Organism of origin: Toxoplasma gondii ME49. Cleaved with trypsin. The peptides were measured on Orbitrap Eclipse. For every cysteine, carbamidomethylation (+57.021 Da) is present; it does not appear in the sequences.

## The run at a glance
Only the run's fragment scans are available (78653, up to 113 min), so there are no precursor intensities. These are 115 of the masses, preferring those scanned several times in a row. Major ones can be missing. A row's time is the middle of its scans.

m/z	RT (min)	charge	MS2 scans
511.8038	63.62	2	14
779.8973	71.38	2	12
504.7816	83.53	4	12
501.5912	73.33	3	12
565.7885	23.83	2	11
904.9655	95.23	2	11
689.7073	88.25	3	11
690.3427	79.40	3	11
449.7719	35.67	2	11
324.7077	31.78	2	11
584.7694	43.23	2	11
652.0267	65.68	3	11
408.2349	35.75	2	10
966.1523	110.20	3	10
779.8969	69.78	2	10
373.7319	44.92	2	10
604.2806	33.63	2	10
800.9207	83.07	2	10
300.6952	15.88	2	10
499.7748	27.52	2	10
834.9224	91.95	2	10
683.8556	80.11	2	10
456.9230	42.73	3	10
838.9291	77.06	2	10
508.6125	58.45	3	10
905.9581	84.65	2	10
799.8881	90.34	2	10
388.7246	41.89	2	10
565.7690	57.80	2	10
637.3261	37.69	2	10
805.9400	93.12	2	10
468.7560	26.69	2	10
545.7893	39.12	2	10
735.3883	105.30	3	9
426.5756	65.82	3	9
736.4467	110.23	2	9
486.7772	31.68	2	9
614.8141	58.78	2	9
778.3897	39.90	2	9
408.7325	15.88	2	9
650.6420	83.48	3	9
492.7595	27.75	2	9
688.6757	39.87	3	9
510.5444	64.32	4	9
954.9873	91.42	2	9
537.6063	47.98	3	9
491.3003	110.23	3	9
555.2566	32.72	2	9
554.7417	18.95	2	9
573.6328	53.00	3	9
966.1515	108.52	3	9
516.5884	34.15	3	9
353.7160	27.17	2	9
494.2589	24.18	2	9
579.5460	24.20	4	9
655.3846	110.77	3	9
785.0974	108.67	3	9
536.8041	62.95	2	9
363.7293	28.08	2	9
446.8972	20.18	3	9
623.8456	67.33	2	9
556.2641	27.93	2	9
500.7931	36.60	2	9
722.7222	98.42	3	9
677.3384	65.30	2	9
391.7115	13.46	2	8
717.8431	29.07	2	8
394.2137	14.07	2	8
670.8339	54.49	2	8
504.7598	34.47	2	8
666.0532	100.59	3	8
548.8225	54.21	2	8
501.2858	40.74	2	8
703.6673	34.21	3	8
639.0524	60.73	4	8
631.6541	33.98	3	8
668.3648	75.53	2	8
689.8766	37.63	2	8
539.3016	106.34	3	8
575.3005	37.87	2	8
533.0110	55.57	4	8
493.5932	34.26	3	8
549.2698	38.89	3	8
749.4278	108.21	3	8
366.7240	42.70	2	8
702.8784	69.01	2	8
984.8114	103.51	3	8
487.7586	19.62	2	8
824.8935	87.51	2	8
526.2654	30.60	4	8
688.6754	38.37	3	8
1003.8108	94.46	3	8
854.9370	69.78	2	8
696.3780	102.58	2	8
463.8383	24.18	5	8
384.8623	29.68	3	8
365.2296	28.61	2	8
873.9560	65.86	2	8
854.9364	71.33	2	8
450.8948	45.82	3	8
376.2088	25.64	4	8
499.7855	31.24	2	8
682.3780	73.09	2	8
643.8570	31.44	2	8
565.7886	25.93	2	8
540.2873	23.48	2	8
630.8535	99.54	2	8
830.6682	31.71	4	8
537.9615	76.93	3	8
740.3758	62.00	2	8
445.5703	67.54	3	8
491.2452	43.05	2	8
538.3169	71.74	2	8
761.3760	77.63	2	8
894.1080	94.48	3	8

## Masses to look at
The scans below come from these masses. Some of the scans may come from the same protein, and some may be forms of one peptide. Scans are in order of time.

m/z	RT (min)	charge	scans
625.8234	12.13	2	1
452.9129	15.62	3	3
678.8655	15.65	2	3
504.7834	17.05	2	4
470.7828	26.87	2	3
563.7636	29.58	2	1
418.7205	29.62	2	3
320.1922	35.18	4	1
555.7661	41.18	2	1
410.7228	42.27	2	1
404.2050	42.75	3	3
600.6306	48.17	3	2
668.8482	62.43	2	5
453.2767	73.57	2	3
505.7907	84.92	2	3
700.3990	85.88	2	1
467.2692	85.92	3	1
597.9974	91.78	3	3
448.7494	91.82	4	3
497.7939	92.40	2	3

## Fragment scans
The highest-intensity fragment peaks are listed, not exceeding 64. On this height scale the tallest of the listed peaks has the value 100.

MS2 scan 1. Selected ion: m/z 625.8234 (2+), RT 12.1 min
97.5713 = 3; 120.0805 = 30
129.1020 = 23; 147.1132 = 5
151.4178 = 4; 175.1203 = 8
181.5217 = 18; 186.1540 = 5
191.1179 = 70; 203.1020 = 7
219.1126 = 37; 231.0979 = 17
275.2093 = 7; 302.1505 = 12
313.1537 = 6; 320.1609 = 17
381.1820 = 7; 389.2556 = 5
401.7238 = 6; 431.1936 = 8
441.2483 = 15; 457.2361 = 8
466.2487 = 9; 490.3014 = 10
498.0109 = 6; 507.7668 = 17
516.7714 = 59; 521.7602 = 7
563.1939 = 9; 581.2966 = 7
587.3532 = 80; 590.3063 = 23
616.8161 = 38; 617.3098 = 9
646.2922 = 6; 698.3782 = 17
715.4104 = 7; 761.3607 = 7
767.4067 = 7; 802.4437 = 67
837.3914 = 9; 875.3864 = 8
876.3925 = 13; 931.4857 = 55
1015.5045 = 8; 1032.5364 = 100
Top hit: AFTESQPTNKK
Probability: 0.99
Alternatives: none in contention
Source protein: Transmembrane protein (TGME49_289380, S8F388)
Assigned peaks: 147.1132 y1; 275.2093 y2; 389.2556 y3; 490.3014 y4; 587.3532 y5; 715.4104 y6; 802.4437 y7; 401.7238 y7^2; 931.4857 y8; 466.2487 y8^2; 1032.5364 y9; 516.7714 y9^2; 590.3063 y10^2; 219.1126 b2; 320.1609 b3; 761.3607 b7; 129.1020 y1-H2O; 698.3782 y6-NH3; 457.2361 y8-H2O^2; 1015.5045 y9-NH3; 507.7668 y9-H2O^2; 581.2966 y10-H2O^2; 302.1505 b3-H2O; 431.1936 b4-H2O; 646.2922 b6-H2O; 191.1179 a2; 616.8161 prec-H2O^2; 617.3098 prec-NH3^2; 203.1020 int. TE-CO; 231.0979 int. TE; 313.1537 int. SQP; 441.2483 int. PTNK; 120.0805 immonium F

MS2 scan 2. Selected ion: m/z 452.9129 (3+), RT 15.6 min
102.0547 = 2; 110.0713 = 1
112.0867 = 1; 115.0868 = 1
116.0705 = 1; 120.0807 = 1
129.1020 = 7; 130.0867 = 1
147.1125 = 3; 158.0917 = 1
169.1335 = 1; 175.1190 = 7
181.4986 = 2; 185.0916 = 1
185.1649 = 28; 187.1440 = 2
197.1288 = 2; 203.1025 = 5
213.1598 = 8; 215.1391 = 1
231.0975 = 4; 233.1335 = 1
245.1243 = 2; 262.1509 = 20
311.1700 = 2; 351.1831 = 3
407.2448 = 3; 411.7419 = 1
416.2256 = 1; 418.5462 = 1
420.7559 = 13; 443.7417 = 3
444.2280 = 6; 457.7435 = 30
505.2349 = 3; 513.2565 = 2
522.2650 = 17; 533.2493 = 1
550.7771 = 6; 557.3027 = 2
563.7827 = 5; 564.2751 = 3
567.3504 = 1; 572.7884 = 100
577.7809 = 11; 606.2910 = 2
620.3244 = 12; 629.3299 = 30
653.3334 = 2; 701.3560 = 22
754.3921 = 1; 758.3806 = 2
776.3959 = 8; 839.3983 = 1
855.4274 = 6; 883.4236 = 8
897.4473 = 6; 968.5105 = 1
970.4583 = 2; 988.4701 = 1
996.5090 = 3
Top hit: VLTEGRPVNESR
Probability: 0.99
Alternatives: none in contention
Source protein: Transmembrane protein (TGME49_289380, S8F388)
Assigned peaks: 175.1190 y1; 262.1509 y2; 505.2349 y4; 701.3560 y6; 351.1831 y6^2; 457.7435 y8^2; 522.2650 y9^2; 572.7884 y10^2; 629.3299 y11^2; 213.1598 b2; 158.0917 y1-NH3; 245.1243 y2-NH3; 897.4473 y8-NH3; 513.2565 y9-H2O^2; 563.7827 y10-H2O^2; 564.2751 y10-NH3^2; 620.3244 y11-H2O^2; 185.1649 a2; 169.1335 int. PV-CO; 187.1440 int. LT-CO; 197.1288 int. PV; 203.1025 int. TE-CO; 215.1391 int. LT; 231.0975 int. TE; 311.1700 int. PVN; 102.0547 immonium E; 112.0867 immonium R-NH3

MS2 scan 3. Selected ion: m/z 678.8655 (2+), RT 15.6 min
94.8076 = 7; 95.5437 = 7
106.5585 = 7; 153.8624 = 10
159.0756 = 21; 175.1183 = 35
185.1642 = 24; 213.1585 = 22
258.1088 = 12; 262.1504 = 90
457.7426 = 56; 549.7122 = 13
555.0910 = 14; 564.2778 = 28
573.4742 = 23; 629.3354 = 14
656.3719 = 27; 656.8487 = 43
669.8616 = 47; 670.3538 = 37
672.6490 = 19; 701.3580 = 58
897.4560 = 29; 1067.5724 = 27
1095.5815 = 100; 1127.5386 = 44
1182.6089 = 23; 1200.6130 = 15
Same neutral mass as scan 2, in a different charge state and at about the same time. The peaks in common include scan 2's b2, y1, y2, y6, y8^2 and y11^2.
Top hit: VLTEGRPVNESR
Probability: 0.99
Alternatives: none in contention
Source protein: Transmembrane protein (TGME49_289380, S8F388)
Assigned peaks: 175.1183 y1; 262.1504 y2; 701.3580 y6; 457.7426 y8^2; 629.3354 y11^2; 213.1585 b2; 656.3719 b6; 1095.5815 b10; 1182.6089 b11; 897.4560 y8-NH3; 1127.5386 y10-NH3; 564.2778 y10-NH3^2; 185.1642 a2; 669.8616 prec-H2O^2; 670.3538 prec-NH3^2

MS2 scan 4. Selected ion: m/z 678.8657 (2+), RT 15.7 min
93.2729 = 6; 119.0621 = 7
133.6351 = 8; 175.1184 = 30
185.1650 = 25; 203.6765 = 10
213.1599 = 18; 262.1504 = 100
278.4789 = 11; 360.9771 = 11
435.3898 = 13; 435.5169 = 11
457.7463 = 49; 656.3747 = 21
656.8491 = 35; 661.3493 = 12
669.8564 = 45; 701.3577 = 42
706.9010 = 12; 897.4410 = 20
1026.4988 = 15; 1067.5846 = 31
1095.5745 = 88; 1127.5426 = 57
The same neutral mass as scan 2, at another charge and at about the same time. The peaks in common include scan 2's b2, y1, y2, y6 and y8^2.
Top hit: VLTEGRPVNESR
Probability: 0.90
Alternatives: none in contention
Source protein: Transmembrane protein (TGME49_289380, S8F388)
Assigned peaks: 175.1184 y1; 262.1504 y2; 701.3577 y6; 457.7463 y8^2; 213.1599 b2; 656.3747 b6; 1095.5745 b10; 897.4410 y8-NH3; 1026.4988 y9-NH3; 1127.5426 y10-NH3; 185.1650 a2; 1067.5846 a10; 669.8564 prec-H2O^2

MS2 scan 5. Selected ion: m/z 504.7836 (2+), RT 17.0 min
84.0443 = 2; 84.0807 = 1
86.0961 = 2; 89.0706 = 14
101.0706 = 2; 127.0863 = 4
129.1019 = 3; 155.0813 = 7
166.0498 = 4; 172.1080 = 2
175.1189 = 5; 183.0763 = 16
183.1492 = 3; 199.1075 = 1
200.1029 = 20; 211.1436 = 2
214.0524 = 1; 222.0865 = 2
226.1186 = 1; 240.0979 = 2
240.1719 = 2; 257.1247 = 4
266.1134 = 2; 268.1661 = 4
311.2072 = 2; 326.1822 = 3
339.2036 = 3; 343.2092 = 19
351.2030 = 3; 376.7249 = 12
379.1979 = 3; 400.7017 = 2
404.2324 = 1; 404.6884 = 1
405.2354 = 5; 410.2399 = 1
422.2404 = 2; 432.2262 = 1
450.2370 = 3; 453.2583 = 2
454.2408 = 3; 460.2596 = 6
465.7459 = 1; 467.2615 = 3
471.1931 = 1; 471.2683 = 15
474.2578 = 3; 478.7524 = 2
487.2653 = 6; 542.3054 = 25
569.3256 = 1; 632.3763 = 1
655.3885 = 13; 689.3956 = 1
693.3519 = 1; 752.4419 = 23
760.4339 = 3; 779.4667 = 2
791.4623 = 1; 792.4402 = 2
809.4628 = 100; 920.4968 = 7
Top hit: AQGPLAQPAR
Probability: 0.99
Alternatives: none in contention
Source protein: Transmembrane protein (TGME49_289380, S8F388)
Assigned peaks: 175.1189 y1; 343.2092 y3; 471.2683 y4; 542.3054 y5; 655.3885 y6; 752.4419 y7; 376.7249 y7^2; 809.4628 y8; 405.2354 y8^2; 200.1029 b2; 257.1247 b3; 467.2615 b5; 326.1822 y3-NH3; 453.2583 y4-H2O; 454.2408 y4-NH3; 792.4402 y8-NH3; 920.4968 y9-NH3; 183.0763 b2-NH3; 240.0979 b3-NH3; 450.2370 b5-NH3; 172.1080 a2; 127.0863 int. GP-CO; 155.0813 int. GP; 183.1492 int. PL-CO; 211.1436 int. PL; 226.1186 int. QP; 268.1661 int. GPL; 339.2036 int. GPLA; 410.2399 int. PLAQ; 84.0443 immonium Q-NH3; 86.0961 immonium L/I; 101.0706 immonium Q

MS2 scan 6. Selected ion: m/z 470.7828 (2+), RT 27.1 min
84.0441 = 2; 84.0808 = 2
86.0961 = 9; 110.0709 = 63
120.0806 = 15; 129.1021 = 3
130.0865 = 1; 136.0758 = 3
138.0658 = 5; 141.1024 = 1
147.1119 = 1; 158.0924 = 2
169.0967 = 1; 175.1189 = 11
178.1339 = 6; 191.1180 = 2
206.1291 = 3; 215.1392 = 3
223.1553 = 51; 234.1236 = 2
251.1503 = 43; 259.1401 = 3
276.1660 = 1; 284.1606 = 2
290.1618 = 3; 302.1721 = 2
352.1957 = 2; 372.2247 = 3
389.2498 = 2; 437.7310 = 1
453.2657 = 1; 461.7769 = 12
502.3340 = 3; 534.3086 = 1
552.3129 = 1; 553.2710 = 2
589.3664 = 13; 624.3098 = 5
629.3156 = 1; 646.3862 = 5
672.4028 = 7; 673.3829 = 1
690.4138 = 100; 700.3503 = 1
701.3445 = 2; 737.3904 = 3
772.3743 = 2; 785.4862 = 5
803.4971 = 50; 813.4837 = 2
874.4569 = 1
Top hit: HLTSILTR
Probability: 0.99
Alternatives: none in contention
Source protein: Transmembrane protein (TGME49_289380, S8F388)
Assigned peaks: 175.1189 y1; 276.1660 y2; 389.2498 y3; 502.3340 y4; 589.3664 y5; 690.4138 y6; 803.4971 y7; 251.1503 b2; 352.1957 b3; 552.3129 b5; 158.0924 y1-NH3; 259.1401 y2-NH3; 372.2247 y3-NH3; 672.4028 y6-H2O; 673.3829 y6-NH3; 785.4862 y7-H2O; 223.1553 a2; 461.7769 prec-H2O^2; 215.1392 int. LT; 284.1606 int. LTS-H2O; 302.1721 int. LTS; 86.0961 immonium L/I; 110.0709 immonium H
Likely co-fragmented peptide: FASTEHLASYQR, charge 3, m/z 470.56; its peaks: 553.2710 y4; 624.3098 y5; 737.3904 y6; 874.4569 y7

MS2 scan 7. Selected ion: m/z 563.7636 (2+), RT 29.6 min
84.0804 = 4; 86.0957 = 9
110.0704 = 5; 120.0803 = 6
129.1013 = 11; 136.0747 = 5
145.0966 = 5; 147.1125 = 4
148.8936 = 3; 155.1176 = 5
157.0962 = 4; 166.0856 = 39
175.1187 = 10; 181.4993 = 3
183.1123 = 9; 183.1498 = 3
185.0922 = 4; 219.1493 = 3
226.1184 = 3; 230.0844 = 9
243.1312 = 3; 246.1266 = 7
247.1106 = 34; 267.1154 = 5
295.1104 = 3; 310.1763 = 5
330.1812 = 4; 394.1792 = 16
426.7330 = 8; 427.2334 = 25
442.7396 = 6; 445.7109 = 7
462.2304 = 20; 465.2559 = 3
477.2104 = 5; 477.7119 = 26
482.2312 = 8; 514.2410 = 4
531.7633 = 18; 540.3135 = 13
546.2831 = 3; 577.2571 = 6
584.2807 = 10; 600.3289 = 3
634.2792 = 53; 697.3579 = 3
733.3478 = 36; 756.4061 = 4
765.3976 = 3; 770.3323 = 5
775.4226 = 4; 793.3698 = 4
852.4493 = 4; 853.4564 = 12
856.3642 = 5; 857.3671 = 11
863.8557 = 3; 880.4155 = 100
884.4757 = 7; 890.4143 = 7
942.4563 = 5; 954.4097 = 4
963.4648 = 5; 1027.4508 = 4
Top hit: VM[Oxidation]FVGDSAER
Probability: 0.99
Alternatives: none in contention
Source protein: Transmembrane protein (TGME49_289380, S8F388)
Assigned peaks: 175.1187 y1; 462.2304 y4; 577.2571 y5; 634.2792 y6; 733.3478 y7; 880.4155 y8; 1027.4508 y9; 247.1106 b2; 394.1792 b3; 183.1123 b2-CH4SO; 330.1812 b3-CH4SO; 531.7633 prec-CH4SO^2; 129.1013 int. VG-CO; 157.0962 int. VG; 267.1154 int. M[Oxidation]F-CO; 295.1104 int. M[Oxidation]F; 120.0803 immonium F

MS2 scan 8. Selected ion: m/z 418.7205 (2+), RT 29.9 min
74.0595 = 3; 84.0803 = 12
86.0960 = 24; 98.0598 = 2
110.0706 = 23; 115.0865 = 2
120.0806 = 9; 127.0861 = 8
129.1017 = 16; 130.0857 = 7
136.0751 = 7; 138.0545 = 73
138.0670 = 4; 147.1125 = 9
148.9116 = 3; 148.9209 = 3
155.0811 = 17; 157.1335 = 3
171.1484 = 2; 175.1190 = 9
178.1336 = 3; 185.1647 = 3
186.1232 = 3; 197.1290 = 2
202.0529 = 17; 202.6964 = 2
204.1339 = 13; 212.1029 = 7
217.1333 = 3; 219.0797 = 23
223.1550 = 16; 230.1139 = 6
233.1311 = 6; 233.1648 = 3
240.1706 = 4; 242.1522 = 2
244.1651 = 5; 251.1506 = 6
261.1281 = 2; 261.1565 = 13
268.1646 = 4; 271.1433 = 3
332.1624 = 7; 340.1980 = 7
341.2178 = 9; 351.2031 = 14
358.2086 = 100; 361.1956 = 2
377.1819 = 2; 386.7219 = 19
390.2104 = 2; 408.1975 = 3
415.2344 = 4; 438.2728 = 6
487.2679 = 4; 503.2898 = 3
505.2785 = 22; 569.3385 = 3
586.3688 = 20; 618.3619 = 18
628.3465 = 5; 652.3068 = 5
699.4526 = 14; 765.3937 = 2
Top hit: AM[Oxidation]LFPGGK
Probability: 0.99
Alternatives: none in contention
Source protein: Transmembrane protein (TGME49_289380, S8F388)
Assigned peaks: 147.1125 y1; 204.1339 y2; 261.1565 y3; 358.2086 y4; 505.2785 y5; 618.3619 y6; 765.3937 y7; 219.0797 b2; 332.1624 b3; 129.1017 y1-H2O; 130.0857 y1-NH3; 186.1232 y2-H2O; 340.1980 y4-H2O; 155.0811 b2-CH4SO; 268.1646 b3-CH4SO; 415.2344 b4-CH4SO; 386.7219 prec-CH4SO^2; 212.1029 int. PGG; 408.1975 int. M[Oxidation]LF; 84.0803 immonium K-NH3; 86.0960 immonium L/I; 120.0806 immonium F

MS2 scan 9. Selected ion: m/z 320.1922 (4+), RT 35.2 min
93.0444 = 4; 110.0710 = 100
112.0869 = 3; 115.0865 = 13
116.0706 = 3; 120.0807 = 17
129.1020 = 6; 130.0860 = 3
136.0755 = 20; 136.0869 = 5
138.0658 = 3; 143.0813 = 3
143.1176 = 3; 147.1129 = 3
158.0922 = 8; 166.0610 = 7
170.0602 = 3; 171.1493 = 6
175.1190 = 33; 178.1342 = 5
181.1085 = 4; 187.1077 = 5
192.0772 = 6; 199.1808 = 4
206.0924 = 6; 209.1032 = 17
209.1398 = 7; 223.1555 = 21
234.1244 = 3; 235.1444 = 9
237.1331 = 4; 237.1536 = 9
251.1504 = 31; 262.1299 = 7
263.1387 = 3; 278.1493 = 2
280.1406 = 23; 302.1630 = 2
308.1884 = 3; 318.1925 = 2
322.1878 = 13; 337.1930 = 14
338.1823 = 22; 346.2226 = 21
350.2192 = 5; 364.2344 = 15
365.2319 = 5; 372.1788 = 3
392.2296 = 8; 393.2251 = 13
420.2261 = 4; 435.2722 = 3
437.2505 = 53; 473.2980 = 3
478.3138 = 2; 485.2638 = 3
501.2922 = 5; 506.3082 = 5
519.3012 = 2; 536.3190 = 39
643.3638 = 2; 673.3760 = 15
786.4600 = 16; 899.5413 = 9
Top hit: VAAHLLHVVYR
Probability: 0.99
Alternatives: none in contention
Source protein: Transmembrane protein (TGME49_289380, S8F388)
Assigned peaks: 175.1190 y1; 338.1823 y2; 437.2505 y3; 536.3190 y4; 673.3760 y5; 337.1930 y5^2; 786.4600 y6; 899.5413 y7; 158.0922 y1-NH3; 420.2261 y3-NH3; 143.1176 a2; 115.0865 int. AA-CO; 143.0813 int. AA; 181.1085 int. AH-CO; 209.1032 int. AH; 209.1398 int. HV-CO; 223.1555 int. HL-CO; 235.1444 int. VY-CO; 237.1331 int. HV; 251.1504 int. HL; 263.1387 int. VY; 280.1406 int. AAH; 322.1878 int. AHL; 350.2192 int. LHV; 364.2344 int. HLL; 393.2251 int. AAHL; 435.2722 int. AHLL; 501.2922 int. HLLH; 110.0710 immonium H; 112.0869 immonium R-NH3; 136.0755 immonium Y

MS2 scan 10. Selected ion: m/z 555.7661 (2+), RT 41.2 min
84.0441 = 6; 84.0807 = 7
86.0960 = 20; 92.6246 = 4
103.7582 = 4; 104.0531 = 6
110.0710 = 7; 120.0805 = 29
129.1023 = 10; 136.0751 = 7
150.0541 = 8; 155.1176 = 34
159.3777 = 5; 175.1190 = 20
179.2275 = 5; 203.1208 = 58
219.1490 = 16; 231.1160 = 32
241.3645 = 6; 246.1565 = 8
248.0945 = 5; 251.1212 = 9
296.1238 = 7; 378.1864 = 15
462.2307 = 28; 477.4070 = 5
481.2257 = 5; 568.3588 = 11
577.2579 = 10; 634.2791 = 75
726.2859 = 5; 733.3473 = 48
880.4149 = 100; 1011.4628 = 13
Against scan 7, the neutral mass is about 15.99 Da lighter. The peaks in common include scan 7's y1, y4, y5, y6, y7 and y8. Moved by the same mass: that scan's b2 to 231.1160, b3 to 378.1864, y9 to 1011.4628.
Top hit: VMFVGDSAER
Probability: 0.99
Alternatives: none in contention
Source protein: Transmembrane protein (TGME49_289380, S8F388)
Assigned peaks: 175.1190 y1; 462.2307 y4; 577.2579 y5; 634.2791 y6; 733.3473 y7; 880.4149 y8; 1011.4628 y9; 231.1160 b2; 378.1864 b3; 203.1208 a2; 84.0441 immonium E-H2O; 104.0531 immonium M; 120.0805 immonium F

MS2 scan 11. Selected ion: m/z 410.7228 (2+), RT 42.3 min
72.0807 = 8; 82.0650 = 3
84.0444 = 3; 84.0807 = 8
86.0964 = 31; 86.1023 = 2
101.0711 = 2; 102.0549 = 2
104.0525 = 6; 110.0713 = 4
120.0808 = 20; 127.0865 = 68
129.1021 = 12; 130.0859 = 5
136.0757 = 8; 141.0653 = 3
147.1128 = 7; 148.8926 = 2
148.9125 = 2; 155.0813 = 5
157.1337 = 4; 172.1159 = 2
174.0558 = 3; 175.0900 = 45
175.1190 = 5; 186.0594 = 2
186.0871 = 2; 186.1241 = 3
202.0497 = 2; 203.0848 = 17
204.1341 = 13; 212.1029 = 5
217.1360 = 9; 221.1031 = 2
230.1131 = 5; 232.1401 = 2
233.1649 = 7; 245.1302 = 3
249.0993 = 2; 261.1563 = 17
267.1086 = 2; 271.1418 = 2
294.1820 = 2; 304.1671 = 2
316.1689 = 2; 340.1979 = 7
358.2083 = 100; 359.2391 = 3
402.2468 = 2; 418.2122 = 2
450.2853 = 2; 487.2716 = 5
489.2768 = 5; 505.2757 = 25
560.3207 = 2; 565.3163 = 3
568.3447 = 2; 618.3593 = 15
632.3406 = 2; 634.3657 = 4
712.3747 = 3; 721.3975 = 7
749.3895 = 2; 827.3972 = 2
Relative to scan 8, the neutral mass is about 16.00 Da lighter. The peaks in common include scan 8's y1, y2, y3, y4, y5 and y6. Shifted by that mass: that scan's b2 to 203.0848, b3 to 316.1689.
Top hit: AMLFPGGK
Probability: 0.99
Alternatives: none in contention
Source protein: Transmembrane protein (TGME49_289380, S8F388)
Assigned peaks: 147.1128 y1; 204.1341 y2; 261.1563 y3; 358.2083 y4; 505.2757 y5; 618.3593 y6; 203.0848 b2; 316.1689 b3; 129.1021 y1-H2O; 130.0859 y1-NH3; 186.1241 y2-H2O; 340.1979 y4-H2O; 175.0900 a2; 127.0865 int. PG-CO; 155.0813 int. PG; 212.1029 int. PGG; 217.1360 int. ML-CO; 245.1302 int. ML; 84.0807 immonium K-NH3; 86.0964 immonium L/I; 104.0525 immonium M; 120.0808 immonium F

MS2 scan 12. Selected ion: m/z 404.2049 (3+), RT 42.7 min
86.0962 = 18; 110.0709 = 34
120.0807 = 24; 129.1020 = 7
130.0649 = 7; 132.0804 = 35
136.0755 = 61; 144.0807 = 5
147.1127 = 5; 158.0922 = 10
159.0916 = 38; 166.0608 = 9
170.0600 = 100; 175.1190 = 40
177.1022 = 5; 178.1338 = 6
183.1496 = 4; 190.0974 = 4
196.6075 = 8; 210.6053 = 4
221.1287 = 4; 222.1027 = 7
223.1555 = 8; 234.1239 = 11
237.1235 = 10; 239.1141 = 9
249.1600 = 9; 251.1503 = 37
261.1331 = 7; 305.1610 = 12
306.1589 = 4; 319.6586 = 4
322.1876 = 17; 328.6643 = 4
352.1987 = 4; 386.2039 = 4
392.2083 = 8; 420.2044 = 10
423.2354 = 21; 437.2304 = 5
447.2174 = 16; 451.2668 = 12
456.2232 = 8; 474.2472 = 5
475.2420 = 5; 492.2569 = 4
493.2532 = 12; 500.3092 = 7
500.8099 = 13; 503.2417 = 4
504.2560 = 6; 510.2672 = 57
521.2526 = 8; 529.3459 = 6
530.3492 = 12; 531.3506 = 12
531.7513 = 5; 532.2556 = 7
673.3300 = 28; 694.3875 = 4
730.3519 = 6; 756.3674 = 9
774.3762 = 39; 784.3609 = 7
Top hit: WLHTYSTFR
Probability: 0.99
Alternatives: none in contention
Source protein: Transmembrane protein (TGME49_289380, S8F388)
Assigned peaks: 175.1190 y1; 322.1876 y2; 423.2354 y3; 510.2672 y4; 673.3300 y5; 774.3762 y6; 456.2232 y7^2; 437.2304 b3; 158.0922 y1-NH3; 305.1610 y2-NH3; 492.2569 y4-H2O; 756.3674 y6-H2O; 447.2174 y7-H2O^2; 504.2560 y8-NH3^2; 223.1555 int. LH-CO; 239.1141 int. HT; 251.1503 int. LH; 352.1987 int. LHT; 86.0962 immonium L/I; 110.0709 immonium H; 120.0807 immonium F; 136.0755 immonium Y; 159.0916 immonium W

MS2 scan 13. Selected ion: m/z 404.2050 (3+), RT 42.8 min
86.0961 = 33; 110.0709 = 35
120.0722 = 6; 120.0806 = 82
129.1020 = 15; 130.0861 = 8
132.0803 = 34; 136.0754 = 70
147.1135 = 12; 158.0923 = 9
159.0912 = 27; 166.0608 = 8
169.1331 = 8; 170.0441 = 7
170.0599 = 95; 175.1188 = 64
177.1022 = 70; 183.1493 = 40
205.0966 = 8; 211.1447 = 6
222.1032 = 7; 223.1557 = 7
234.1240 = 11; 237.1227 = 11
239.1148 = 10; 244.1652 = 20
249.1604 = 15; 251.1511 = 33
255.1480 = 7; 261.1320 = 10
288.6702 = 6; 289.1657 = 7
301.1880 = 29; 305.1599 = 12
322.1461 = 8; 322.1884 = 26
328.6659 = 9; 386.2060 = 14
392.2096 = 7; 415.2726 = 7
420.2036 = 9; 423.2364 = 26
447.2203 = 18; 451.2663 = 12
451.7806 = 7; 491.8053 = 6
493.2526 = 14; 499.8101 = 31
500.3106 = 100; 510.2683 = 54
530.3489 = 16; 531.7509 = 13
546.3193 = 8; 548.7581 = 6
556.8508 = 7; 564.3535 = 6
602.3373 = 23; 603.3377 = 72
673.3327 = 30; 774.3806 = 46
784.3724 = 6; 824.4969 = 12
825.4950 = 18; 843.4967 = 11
The same precursor as scan 12 and at about the same time. Recurring here: scan 12's y1, y2, y3, y4, y5 and y6.
Top hit: WLHTYSTFR
Probability: 0.99
Alternatives: none in contention
Source protein: Transmembrane protein (TGME49_289380, S8F388)
Assigned peaks: 175.1188 y1; 322.1884 y2; 423.2364 y3; 510.2683 y4; 673.3327 y5; 774.3806 y6; 158.0923 y1-NH3; 305.1599 y2-NH3; 447.2203 y7-H2O^2; 86.0961 immonium L/I; 110.0709 immonium H; 120.0806 immonium F; 136.0754 immonium Y; 159.0912 immonium W

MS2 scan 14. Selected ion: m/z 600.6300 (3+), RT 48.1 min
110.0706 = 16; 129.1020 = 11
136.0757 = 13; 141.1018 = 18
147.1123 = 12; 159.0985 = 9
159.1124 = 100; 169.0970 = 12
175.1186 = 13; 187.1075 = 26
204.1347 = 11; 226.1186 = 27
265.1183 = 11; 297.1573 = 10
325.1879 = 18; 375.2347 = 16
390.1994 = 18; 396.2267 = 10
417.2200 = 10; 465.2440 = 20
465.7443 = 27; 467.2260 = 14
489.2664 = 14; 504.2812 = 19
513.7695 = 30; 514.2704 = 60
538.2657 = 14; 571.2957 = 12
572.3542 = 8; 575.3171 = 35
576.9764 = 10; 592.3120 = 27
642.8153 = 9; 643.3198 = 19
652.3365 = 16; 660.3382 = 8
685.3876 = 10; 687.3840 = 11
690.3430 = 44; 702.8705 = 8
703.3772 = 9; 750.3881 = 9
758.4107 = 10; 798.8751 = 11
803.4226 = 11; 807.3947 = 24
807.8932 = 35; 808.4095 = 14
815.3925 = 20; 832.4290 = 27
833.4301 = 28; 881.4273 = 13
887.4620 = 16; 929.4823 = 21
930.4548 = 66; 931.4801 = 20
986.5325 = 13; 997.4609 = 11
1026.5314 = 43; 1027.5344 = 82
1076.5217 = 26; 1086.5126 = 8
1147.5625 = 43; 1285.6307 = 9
Top hit: SVDTLHAGSELDAETVR
Probability: 0.99
Alternatives: none in contention
Source protein: Transmembrane protein (TGME49_289380, S8F388)
Assigned peaks: 175.1186 y1; 375.2347 y3; 504.2812 y4; 575.3171 y5; 690.3430 y6; 803.4226 y7; 1076.5217 y10; 1147.5625 y11; 642.8153 y12^2; 807.3947 y15^2; 187.1075 b2; 997.4609 b10; 798.8751 y15-NH3^2; 169.0970 b2-H2O; 159.1124 a2; 467.2260 int. DTLH; 110.0706 immonium H; 807.8932 y15^2 isotope

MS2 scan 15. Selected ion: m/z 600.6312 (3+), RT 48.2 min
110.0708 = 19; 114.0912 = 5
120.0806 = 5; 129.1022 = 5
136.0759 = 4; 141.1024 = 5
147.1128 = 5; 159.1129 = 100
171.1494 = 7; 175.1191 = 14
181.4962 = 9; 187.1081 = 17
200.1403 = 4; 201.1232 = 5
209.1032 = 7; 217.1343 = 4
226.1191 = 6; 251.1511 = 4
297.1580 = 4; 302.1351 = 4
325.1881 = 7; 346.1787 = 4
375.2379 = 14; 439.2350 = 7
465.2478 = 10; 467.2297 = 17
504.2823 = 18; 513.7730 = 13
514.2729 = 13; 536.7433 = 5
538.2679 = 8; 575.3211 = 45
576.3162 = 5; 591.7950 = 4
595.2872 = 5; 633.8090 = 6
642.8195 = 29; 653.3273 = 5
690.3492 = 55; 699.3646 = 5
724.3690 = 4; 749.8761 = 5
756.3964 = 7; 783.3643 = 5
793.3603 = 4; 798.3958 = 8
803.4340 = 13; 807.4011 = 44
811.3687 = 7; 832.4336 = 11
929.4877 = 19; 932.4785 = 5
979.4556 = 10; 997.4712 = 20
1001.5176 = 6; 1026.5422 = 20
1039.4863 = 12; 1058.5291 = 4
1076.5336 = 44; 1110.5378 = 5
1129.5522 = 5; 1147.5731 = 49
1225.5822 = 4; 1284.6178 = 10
Same precursor as scan 14 and at about the same time. Shared peaks include that scan's y4, y5, y6, y7, y10, y11, y12^2 and y15^2.
Top hit: SVDTLHAGSELDAETVR
Probability: 0.99
Alternatives: none in contention
Source protein: Transmembrane protein (TGME49_289380, S8F388)
Assigned peaks: 175.1191 y1; 375.2379 y3; 504.2823 y4; 575.3211 y5; 690.3492 y6; 803.4340 y7; 932.4785 y8; 1076.5336 y10; 1147.5731 y11; 1284.6178 y12; 642.8195 y12^2; 699.3646 y13^2; 749.8761 y14^2; 807.4011 y15^2; 187.1081 b2; 302.1351 b3; 653.3273 b6; 724.3690 b7; 997.4712 b10; 1225.5822 b12; 1058.5291 y10-H2O; 1129.5522 y11-H2O; 633.8090 y12-H2O^2; 798.3958 y15-H2O^2; 979.4556 b10-H2O; 159.1129 a2; 251.1511 int. LH; 467.2297 int. DTLH; 110.0708 immonium H

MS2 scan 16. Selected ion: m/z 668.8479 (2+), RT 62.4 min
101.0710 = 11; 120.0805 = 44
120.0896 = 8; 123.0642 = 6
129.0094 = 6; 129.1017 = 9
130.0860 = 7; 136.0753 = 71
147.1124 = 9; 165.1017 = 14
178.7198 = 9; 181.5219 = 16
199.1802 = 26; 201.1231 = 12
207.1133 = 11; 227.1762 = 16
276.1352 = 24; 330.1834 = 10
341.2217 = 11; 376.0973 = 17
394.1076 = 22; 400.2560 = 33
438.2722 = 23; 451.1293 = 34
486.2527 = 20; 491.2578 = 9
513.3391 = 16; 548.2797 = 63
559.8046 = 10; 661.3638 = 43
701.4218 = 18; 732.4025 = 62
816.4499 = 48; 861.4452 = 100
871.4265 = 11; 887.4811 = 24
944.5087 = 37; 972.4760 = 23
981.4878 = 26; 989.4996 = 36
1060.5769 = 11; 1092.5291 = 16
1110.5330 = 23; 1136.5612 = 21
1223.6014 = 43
Top hit: ISFQEALGNTTR
Probability: 0.99
Alternatives: none in contention
Source protein: Transmembrane protein (TGME49_289380, S8F388)
Assigned peaks: 491.2578 y4; 548.2797 y5; 661.3638 y6; 732.4025 y7; 861.4452 y8; 989.4996 y9; 1136.5612 y10; 1223.6014 y11; 201.1231 b2; 972.4760 y9-NH3; 486.2527 y9-H2O^2; 330.1834 b3-H2O; 276.1352 int. FQ; 101.0710 immonium Q; 120.0805 immonium F

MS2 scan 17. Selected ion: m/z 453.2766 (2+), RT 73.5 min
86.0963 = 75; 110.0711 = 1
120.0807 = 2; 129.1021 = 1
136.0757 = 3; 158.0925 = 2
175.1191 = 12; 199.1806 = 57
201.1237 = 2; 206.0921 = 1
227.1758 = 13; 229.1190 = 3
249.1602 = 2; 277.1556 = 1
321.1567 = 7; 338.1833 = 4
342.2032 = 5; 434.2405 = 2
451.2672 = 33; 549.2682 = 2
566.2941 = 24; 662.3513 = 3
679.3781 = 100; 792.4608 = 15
Top hit: LILDLYR
Probability: 0.99
Alternatives: none in contention
Source protein: Transmembrane protein (TGME49_289380, S8F388)
Assigned peaks: 175.1191 y1; 338.1833 y2; 451.2672 y3; 566.2941 y4; 679.3781 y5; 792.4608 y6; 227.1758 b2; 158.0925 y1-NH3; 321.1567 y2-NH3; 434.2405 y3-NH3; 549.2682 y4-NH3; 662.3513 y5-NH3; 199.1806 a2; 201.1237 int. LD-CO; 229.1190 int. LD; 249.1602 int. LY-CO; 277.1556 int. LY; 342.2032 int. ILD; 86.0963 immonium L/I; 136.0757 immonium Y

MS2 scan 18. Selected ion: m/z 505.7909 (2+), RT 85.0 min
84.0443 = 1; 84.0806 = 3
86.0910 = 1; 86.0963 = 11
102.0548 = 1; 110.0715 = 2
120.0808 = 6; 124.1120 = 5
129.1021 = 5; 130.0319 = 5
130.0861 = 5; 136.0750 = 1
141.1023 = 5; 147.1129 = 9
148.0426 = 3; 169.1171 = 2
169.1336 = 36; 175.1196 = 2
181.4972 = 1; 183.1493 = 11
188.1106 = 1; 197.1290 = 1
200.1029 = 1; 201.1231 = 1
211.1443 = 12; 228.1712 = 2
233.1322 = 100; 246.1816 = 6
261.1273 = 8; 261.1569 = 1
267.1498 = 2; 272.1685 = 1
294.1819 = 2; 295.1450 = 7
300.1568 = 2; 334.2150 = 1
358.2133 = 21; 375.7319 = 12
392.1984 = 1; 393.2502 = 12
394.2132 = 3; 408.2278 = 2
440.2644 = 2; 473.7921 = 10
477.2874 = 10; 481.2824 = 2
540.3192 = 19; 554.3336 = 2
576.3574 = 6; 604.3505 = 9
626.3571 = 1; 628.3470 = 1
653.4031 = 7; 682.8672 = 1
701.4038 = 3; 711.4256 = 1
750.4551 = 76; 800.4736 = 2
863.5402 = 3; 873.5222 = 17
Top hit: M[Oxidation]LPIFFVK
Probability: 0.99
Alternatives: none in contention
Source protein: Transmembrane protein (TGME49_289380, S8F388)
Assigned peaks: 147.1129 y1; 246.1816 y2; 393.2502 y3; 540.3192 y4; 653.4031 y5; 750.4551 y6; 375.7319 y6^2; 863.5402 y7; 261.1273 b2; 129.1021 y1-H2O; 130.0861 y1-NH3; 228.1712 y2-H2O; 197.1290 b2-CH4SO; 294.1819 b3-CH4SO; 554.3336 b5-CH4SO; 701.4038 b6-CH4SO; 800.4736 b7-CH4SO; 233.1322 a2; 473.7921 prec-CH4SO^2; 183.1493 int. LP-CO; 211.1443 int. LP; 267.1498 int. FF-CO; 295.1450 int. FF; 358.2133 int. PIF; 394.2132 int. FFV; 408.2278 int. IFF; 604.3505 int. PIFFV; 84.0806 immonium K-NH3; 86.0963 immonium L/I; 120.0808 immonium F

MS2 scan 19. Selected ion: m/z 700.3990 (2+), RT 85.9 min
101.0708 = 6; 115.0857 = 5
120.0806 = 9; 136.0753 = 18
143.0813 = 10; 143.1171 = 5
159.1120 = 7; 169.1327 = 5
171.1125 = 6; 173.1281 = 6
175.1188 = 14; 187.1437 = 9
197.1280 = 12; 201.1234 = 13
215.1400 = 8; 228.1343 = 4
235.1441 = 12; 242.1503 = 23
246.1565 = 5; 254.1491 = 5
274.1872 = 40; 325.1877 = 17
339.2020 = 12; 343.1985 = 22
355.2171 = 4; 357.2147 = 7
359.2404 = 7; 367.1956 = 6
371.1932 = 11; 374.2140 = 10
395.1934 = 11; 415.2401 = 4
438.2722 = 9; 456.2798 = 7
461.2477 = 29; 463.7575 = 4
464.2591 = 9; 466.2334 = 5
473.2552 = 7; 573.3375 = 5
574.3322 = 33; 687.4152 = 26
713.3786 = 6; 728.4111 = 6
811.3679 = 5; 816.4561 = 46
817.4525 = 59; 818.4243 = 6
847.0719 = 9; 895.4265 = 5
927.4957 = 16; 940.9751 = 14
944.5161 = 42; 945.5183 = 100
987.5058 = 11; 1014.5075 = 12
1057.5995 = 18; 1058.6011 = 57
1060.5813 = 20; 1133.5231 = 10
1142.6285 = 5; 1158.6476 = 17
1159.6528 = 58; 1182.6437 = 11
Top hit: AAVTLQEIISGAAR
Probability: 0.99
Alternatives: none in contention
Source protein: Transmembrane protein (TGME49_289380, S8F388)
Assigned peaks: 175.1188 y1; 246.1565 y2; 374.2140 y4; 461.2477 y5; 574.3322 y6; 687.4152 y7; 816.4561 y8; 944.5161 y9; 1057.5995 y10; 1158.6476 y11; 143.0813 b2; 242.1503 b3; 343.1985 b4; 456.2798 b5; 713.3786 b7; 927.4957 y9-NH3; 463.7575 y9-H2O^2; 325.1877 b4-H2O; 438.2722 b5-H2O; 115.0857 a2; 371.1932 int. LQE; 101.0708 immonium Q

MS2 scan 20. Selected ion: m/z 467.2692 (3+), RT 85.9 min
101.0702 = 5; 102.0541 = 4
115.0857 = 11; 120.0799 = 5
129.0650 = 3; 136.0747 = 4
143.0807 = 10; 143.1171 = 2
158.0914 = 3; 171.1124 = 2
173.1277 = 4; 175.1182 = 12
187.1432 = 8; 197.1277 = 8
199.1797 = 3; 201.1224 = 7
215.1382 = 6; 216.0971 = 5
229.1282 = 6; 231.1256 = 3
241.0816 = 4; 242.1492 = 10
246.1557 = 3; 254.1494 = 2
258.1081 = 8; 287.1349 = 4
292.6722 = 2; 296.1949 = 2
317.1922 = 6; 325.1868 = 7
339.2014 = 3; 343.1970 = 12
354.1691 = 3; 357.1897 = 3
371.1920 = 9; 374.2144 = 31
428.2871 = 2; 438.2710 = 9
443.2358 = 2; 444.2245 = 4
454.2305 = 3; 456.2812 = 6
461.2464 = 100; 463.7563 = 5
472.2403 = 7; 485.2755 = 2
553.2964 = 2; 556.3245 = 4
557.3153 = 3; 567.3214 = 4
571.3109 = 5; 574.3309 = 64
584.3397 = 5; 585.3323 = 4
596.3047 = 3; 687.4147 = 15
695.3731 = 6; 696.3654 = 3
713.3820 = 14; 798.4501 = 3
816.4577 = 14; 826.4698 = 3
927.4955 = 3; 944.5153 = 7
Same neutral mass as scan 19, in a different charge state and at about the same time. Recurring here: that scan's y1, y2, y4, y5, y6, y7, y8 and y9.
Top hit: AAVTLQEIISGAAR
Probability: 0.99
Alternatives: none in contention
Source protein: Transmembrane protein (TGME49_289380, S8F388)
Assigned peaks: 175.1182 y1; 246.1557 y2; 317.1922 y3; 374.2144 y4; 461.2464 y5; 231.1256 y5^2; 574.3309 y6; 687.4147 y7; 816.4577 y8; 944.5153 y9; 143.0807 b2; 242.1492 b3; 343.1970 b4; 456.2812 b5; 584.3397 b6; 713.3820 b7; 826.4698 b8; 158.0914 y1-NH3; 229.1282 y2-NH3; 357.1897 y4-NH3; 443.2358 y5-H2O; 444.2245 y5-NH3; 556.3245 y6-H2O; 798.4501 y8-H2O; 927.4955 y9-NH3; 463.7563 y9-H2O^2; 571.3109 y11-NH3^2; 325.1868 b4-H2O; 438.2710 b5-H2O; 695.3731 b7-H2O; 115.0857 a2; 428.2871 a5; 129.0650 int. GA; 143.1171 int. AV-CO; 171.1124 int. AV; 173.1277 int. VT-CO; 187.1432 int. TL-CO; 197.1277 int. TL-H2O; 201.1224 int. VT; 215.1382 int. TL; 216.0971 int. SGA; 258.1081 int. QE; 287.1349 int. SGAA; 371.1920 int. LQE; 472.2403 int. TLQE; 101.0702 immonium Q; 102.0541 immonium E

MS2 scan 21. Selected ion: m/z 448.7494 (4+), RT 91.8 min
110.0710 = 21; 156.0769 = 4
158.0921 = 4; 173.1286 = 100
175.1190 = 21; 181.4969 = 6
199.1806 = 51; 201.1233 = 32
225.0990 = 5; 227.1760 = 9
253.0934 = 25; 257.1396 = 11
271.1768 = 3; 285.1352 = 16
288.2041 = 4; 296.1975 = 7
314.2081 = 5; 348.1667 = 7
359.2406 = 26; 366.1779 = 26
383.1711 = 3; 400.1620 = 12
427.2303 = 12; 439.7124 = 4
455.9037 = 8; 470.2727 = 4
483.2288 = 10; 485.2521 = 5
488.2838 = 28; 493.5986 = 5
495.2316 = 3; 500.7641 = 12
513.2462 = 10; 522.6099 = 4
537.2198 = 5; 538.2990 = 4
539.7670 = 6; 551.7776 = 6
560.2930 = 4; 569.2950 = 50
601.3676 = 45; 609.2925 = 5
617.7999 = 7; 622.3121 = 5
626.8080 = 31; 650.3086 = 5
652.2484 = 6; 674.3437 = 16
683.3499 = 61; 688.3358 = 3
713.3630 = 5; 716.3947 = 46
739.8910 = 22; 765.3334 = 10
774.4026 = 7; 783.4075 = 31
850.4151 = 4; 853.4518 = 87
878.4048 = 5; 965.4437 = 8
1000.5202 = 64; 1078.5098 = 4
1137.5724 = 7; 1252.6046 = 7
Top hit: LLSLLDHFHDLEALR
Probability: 0.99
Alternatives: none in contention
Source protein: Transmembrane protein (TGME49_289380, S8F388)
Assigned peaks: 175.1190 y1; 288.2041 y2; 359.2406 y3; 488.2838 y4; 601.3676 y5; 716.3947 y6; 853.4518 y7; 427.2303 y7^2; 1000.5202 y8; 500.7641 y8^2; 1137.5724 y9; 569.2950 y9^2; 1252.6046 y10; 626.8080 y10^2; 683.3499 y11^2; 455.9037 y11^3; 739.8910 y12^2; 493.5986 y12^3; 783.4075 y13^2; 522.6099 y13^3; 227.1760 b2; 314.2081 b3; 470.2727 b8^2; 158.0921 y1-NH3; 271.1768 y2-NH3; 617.7999 y10-H2O^2; 674.3437 y11-H2O^2; 774.4026 y13-H2O^2; 296.1975 b3-H2O; 199.1806 a2; 173.1286 int. LS-CO; 201.1233 int. LS; 225.0990 int. DH-CO; 253.0934 int. DH; 257.1396 int. HF-CO; 285.1352 int. HF; 366.1779 int. LDH; 400.1620 int. DHF; 513.2462 int. LDHF; 537.2198 int. DHFH; 110.0710 immonium H

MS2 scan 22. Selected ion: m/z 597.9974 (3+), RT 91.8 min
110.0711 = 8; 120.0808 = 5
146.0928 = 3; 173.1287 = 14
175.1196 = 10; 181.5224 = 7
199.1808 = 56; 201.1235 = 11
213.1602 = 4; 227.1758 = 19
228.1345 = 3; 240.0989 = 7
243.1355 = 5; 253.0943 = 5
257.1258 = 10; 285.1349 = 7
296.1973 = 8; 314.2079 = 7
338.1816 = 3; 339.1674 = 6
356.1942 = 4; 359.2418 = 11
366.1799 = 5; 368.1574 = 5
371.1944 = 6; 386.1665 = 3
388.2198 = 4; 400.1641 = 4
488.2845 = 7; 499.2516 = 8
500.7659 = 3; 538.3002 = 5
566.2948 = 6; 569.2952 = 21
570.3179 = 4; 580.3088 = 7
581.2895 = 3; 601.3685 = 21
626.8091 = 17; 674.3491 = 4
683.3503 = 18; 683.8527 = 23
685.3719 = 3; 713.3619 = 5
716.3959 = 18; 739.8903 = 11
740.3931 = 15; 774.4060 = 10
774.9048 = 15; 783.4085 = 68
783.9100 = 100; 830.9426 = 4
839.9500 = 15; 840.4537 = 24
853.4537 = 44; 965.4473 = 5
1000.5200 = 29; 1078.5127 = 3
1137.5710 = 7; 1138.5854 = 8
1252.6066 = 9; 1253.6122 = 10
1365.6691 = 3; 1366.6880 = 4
Same neutral mass as scan 21, at another charge and at about the same time. Recurring here: scan 21's y8^2, y9, y9^2, y10, y10^2, y11^2, y12^2 and y13^2.
Top hit: LLSLLDHFHDLEALR
Probability: 0.99
Alternatives: none in contention
Source protein: Transmembrane protein (TGME49_289380, S8F388)
Assigned peaks: 175.1196 y1; 359.2418 y3; 488.2845 y4; 601.3685 y5; 716.3959 y6; 853.4537 y7; 1000.5200 y8; 500.7659 y8^2; 1137.5710 y9; 569.2952 y9^2; 1252.6066 y10; 626.8091 y10^2; 683.3503 y11^2; 739.8903 y12^2; 783.4085 y13^2; 839.9500 y14^2; 227.1758 b2; 314.2079 b3; 674.3491 y11-H2O^2; 774.4060 y13-H2O^2; 830.9426 y14-H2O^2; 296.1973 b3-H2O; 199.1808 a2; 173.1287 int. LS-CO; 201.1235 int. LS; 243.1355 int. LE; 253.0943 int. DH; 285.1349 int. HF; 366.1799 int. LDH; 400.1641 int. DHF; 110.0711 immonium H; 120.0808 immonium F; 683.8527 y11^2 isotope; 740.3931 y12^2 isotope; 774.9048 y13-H2O^2 isotope; 783.9100 y13^2 isotope; 840.4537 y14^2 isotope; 1253.6122 y10 isotope

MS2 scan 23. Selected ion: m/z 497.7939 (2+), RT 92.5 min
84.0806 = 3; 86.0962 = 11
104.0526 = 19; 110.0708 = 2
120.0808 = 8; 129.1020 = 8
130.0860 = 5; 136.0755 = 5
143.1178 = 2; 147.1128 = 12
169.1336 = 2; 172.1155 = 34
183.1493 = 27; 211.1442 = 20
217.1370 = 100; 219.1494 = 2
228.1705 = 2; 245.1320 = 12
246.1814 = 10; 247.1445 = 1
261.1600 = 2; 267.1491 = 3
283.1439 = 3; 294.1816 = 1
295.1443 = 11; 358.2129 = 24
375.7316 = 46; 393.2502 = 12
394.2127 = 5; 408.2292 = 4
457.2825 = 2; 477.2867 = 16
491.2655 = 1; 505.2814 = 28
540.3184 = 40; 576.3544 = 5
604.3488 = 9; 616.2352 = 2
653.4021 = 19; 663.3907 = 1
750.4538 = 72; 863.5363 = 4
Against scan 18, the neutral mass is about 15.99 Da lighter. The peaks in common include that scan's y1, y2, y3, y4, y5, y6, y6^2 and y7. Moved by the same mass: that scan's b2 to 245.1320.
Top hit: MLPIFFVK
Probability: 0.99
Alternatives: none in contention
Source protein: Transmembrane protein (TGME49_289380, S8F388)
Assigned peaks: 147.1128 y1; 246.1814 y2; 393.2502 y3; 540.3184 y4; 653.4021 y5; 750.4538 y6; 375.7316 y6^2; 863.5363 y7; 245.1320 b2; 129.1020 y1-H2O; 130.0860 y1-NH3; 228.1705 y2-H2O; 217.1370 a2; 183.1493 int. LP-CO; 211.1442 int. LP; 219.1494 int. FV-CO; 247.1445 int. FV; 261.1600 int. IF; 267.1491 int. FF-CO; 295.1443 int. FF; 358.2129 int. PIF; 394.2127 int. FFV; 408.2292 int. IFF; 505.2814 int. PIFF; 604.3488 int. PIFFV; 84.0806 immonium K-NH3; 86.0962 immonium L/I; 104.0526 immonium M; 120.0808 immonium F

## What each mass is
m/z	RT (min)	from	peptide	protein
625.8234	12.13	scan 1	AFTESQPTNKK	Transmembrane protein (S8F388)
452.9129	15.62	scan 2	VLTEGRPVNESR	Transmembrane protein (S8F388)
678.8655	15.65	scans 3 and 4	VLTEGRPVNESR	Transmembrane protein (S8F388)
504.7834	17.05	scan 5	AQGPLAQPAR	Transmembrane protein (S8F388)
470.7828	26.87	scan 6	HLTSILTR	Transmembrane protein (S8F388)
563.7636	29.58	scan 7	VM[Oxidation]FVGDSAER	Transmembrane protein (S8F388)
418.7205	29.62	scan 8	AM[Oxidation]LFPGGK	Transmembrane protein (S8F388)
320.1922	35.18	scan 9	VAAHLLHVVYR	Transmembrane protein (S8F388)
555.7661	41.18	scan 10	VMFVGDSAER	Transmembrane protein (S8F388)
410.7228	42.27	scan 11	AMLFPGGK	Transmembrane protein (S8F388)
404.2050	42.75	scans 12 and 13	WLHTYSTFR	Transmembrane protein (S8F388)
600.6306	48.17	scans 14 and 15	SVDTLHAGSELDAETVR	Transmembrane protein (S8F388)
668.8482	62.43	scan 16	ISFQEALGNTTR	Transmembrane protein (S8F388)
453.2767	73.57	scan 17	LILDLYR	Transmembrane protein (S8F388)
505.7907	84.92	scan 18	M[Oxidation]LPIFFVK	Transmembrane protein (S8F388)
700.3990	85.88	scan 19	AAVTLQEIISGAAR	Transmembrane protein (S8F388)
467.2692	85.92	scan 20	AAVTLQEIISGAAR	Transmembrane protein (S8F388)
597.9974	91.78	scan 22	LLSLLDHFHDLEALR	Transmembrane protein (S8F388)
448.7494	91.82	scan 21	LLSLLDHFHDLEALR	Transmembrane protein (S8F388)
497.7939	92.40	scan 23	MLPIFFVK	Transmembrane protein (S8F388)

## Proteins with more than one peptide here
- Scans 1, 2, 3, 4, 5, 6, 7, 8, 9, 10, 11, 12, 13, 14, 15, 16, 17, 18, 19, 20, 21, 22 and 23: 14 peptides of Transmembrane protein (TGME49_289380, S8F388). These scans cover residues 183-190, 234-245, 252-261, 277-287, 317-330, 354-376, 429-435, 438-446, 462-469, 507-523 and 571-603 of its 921 residues.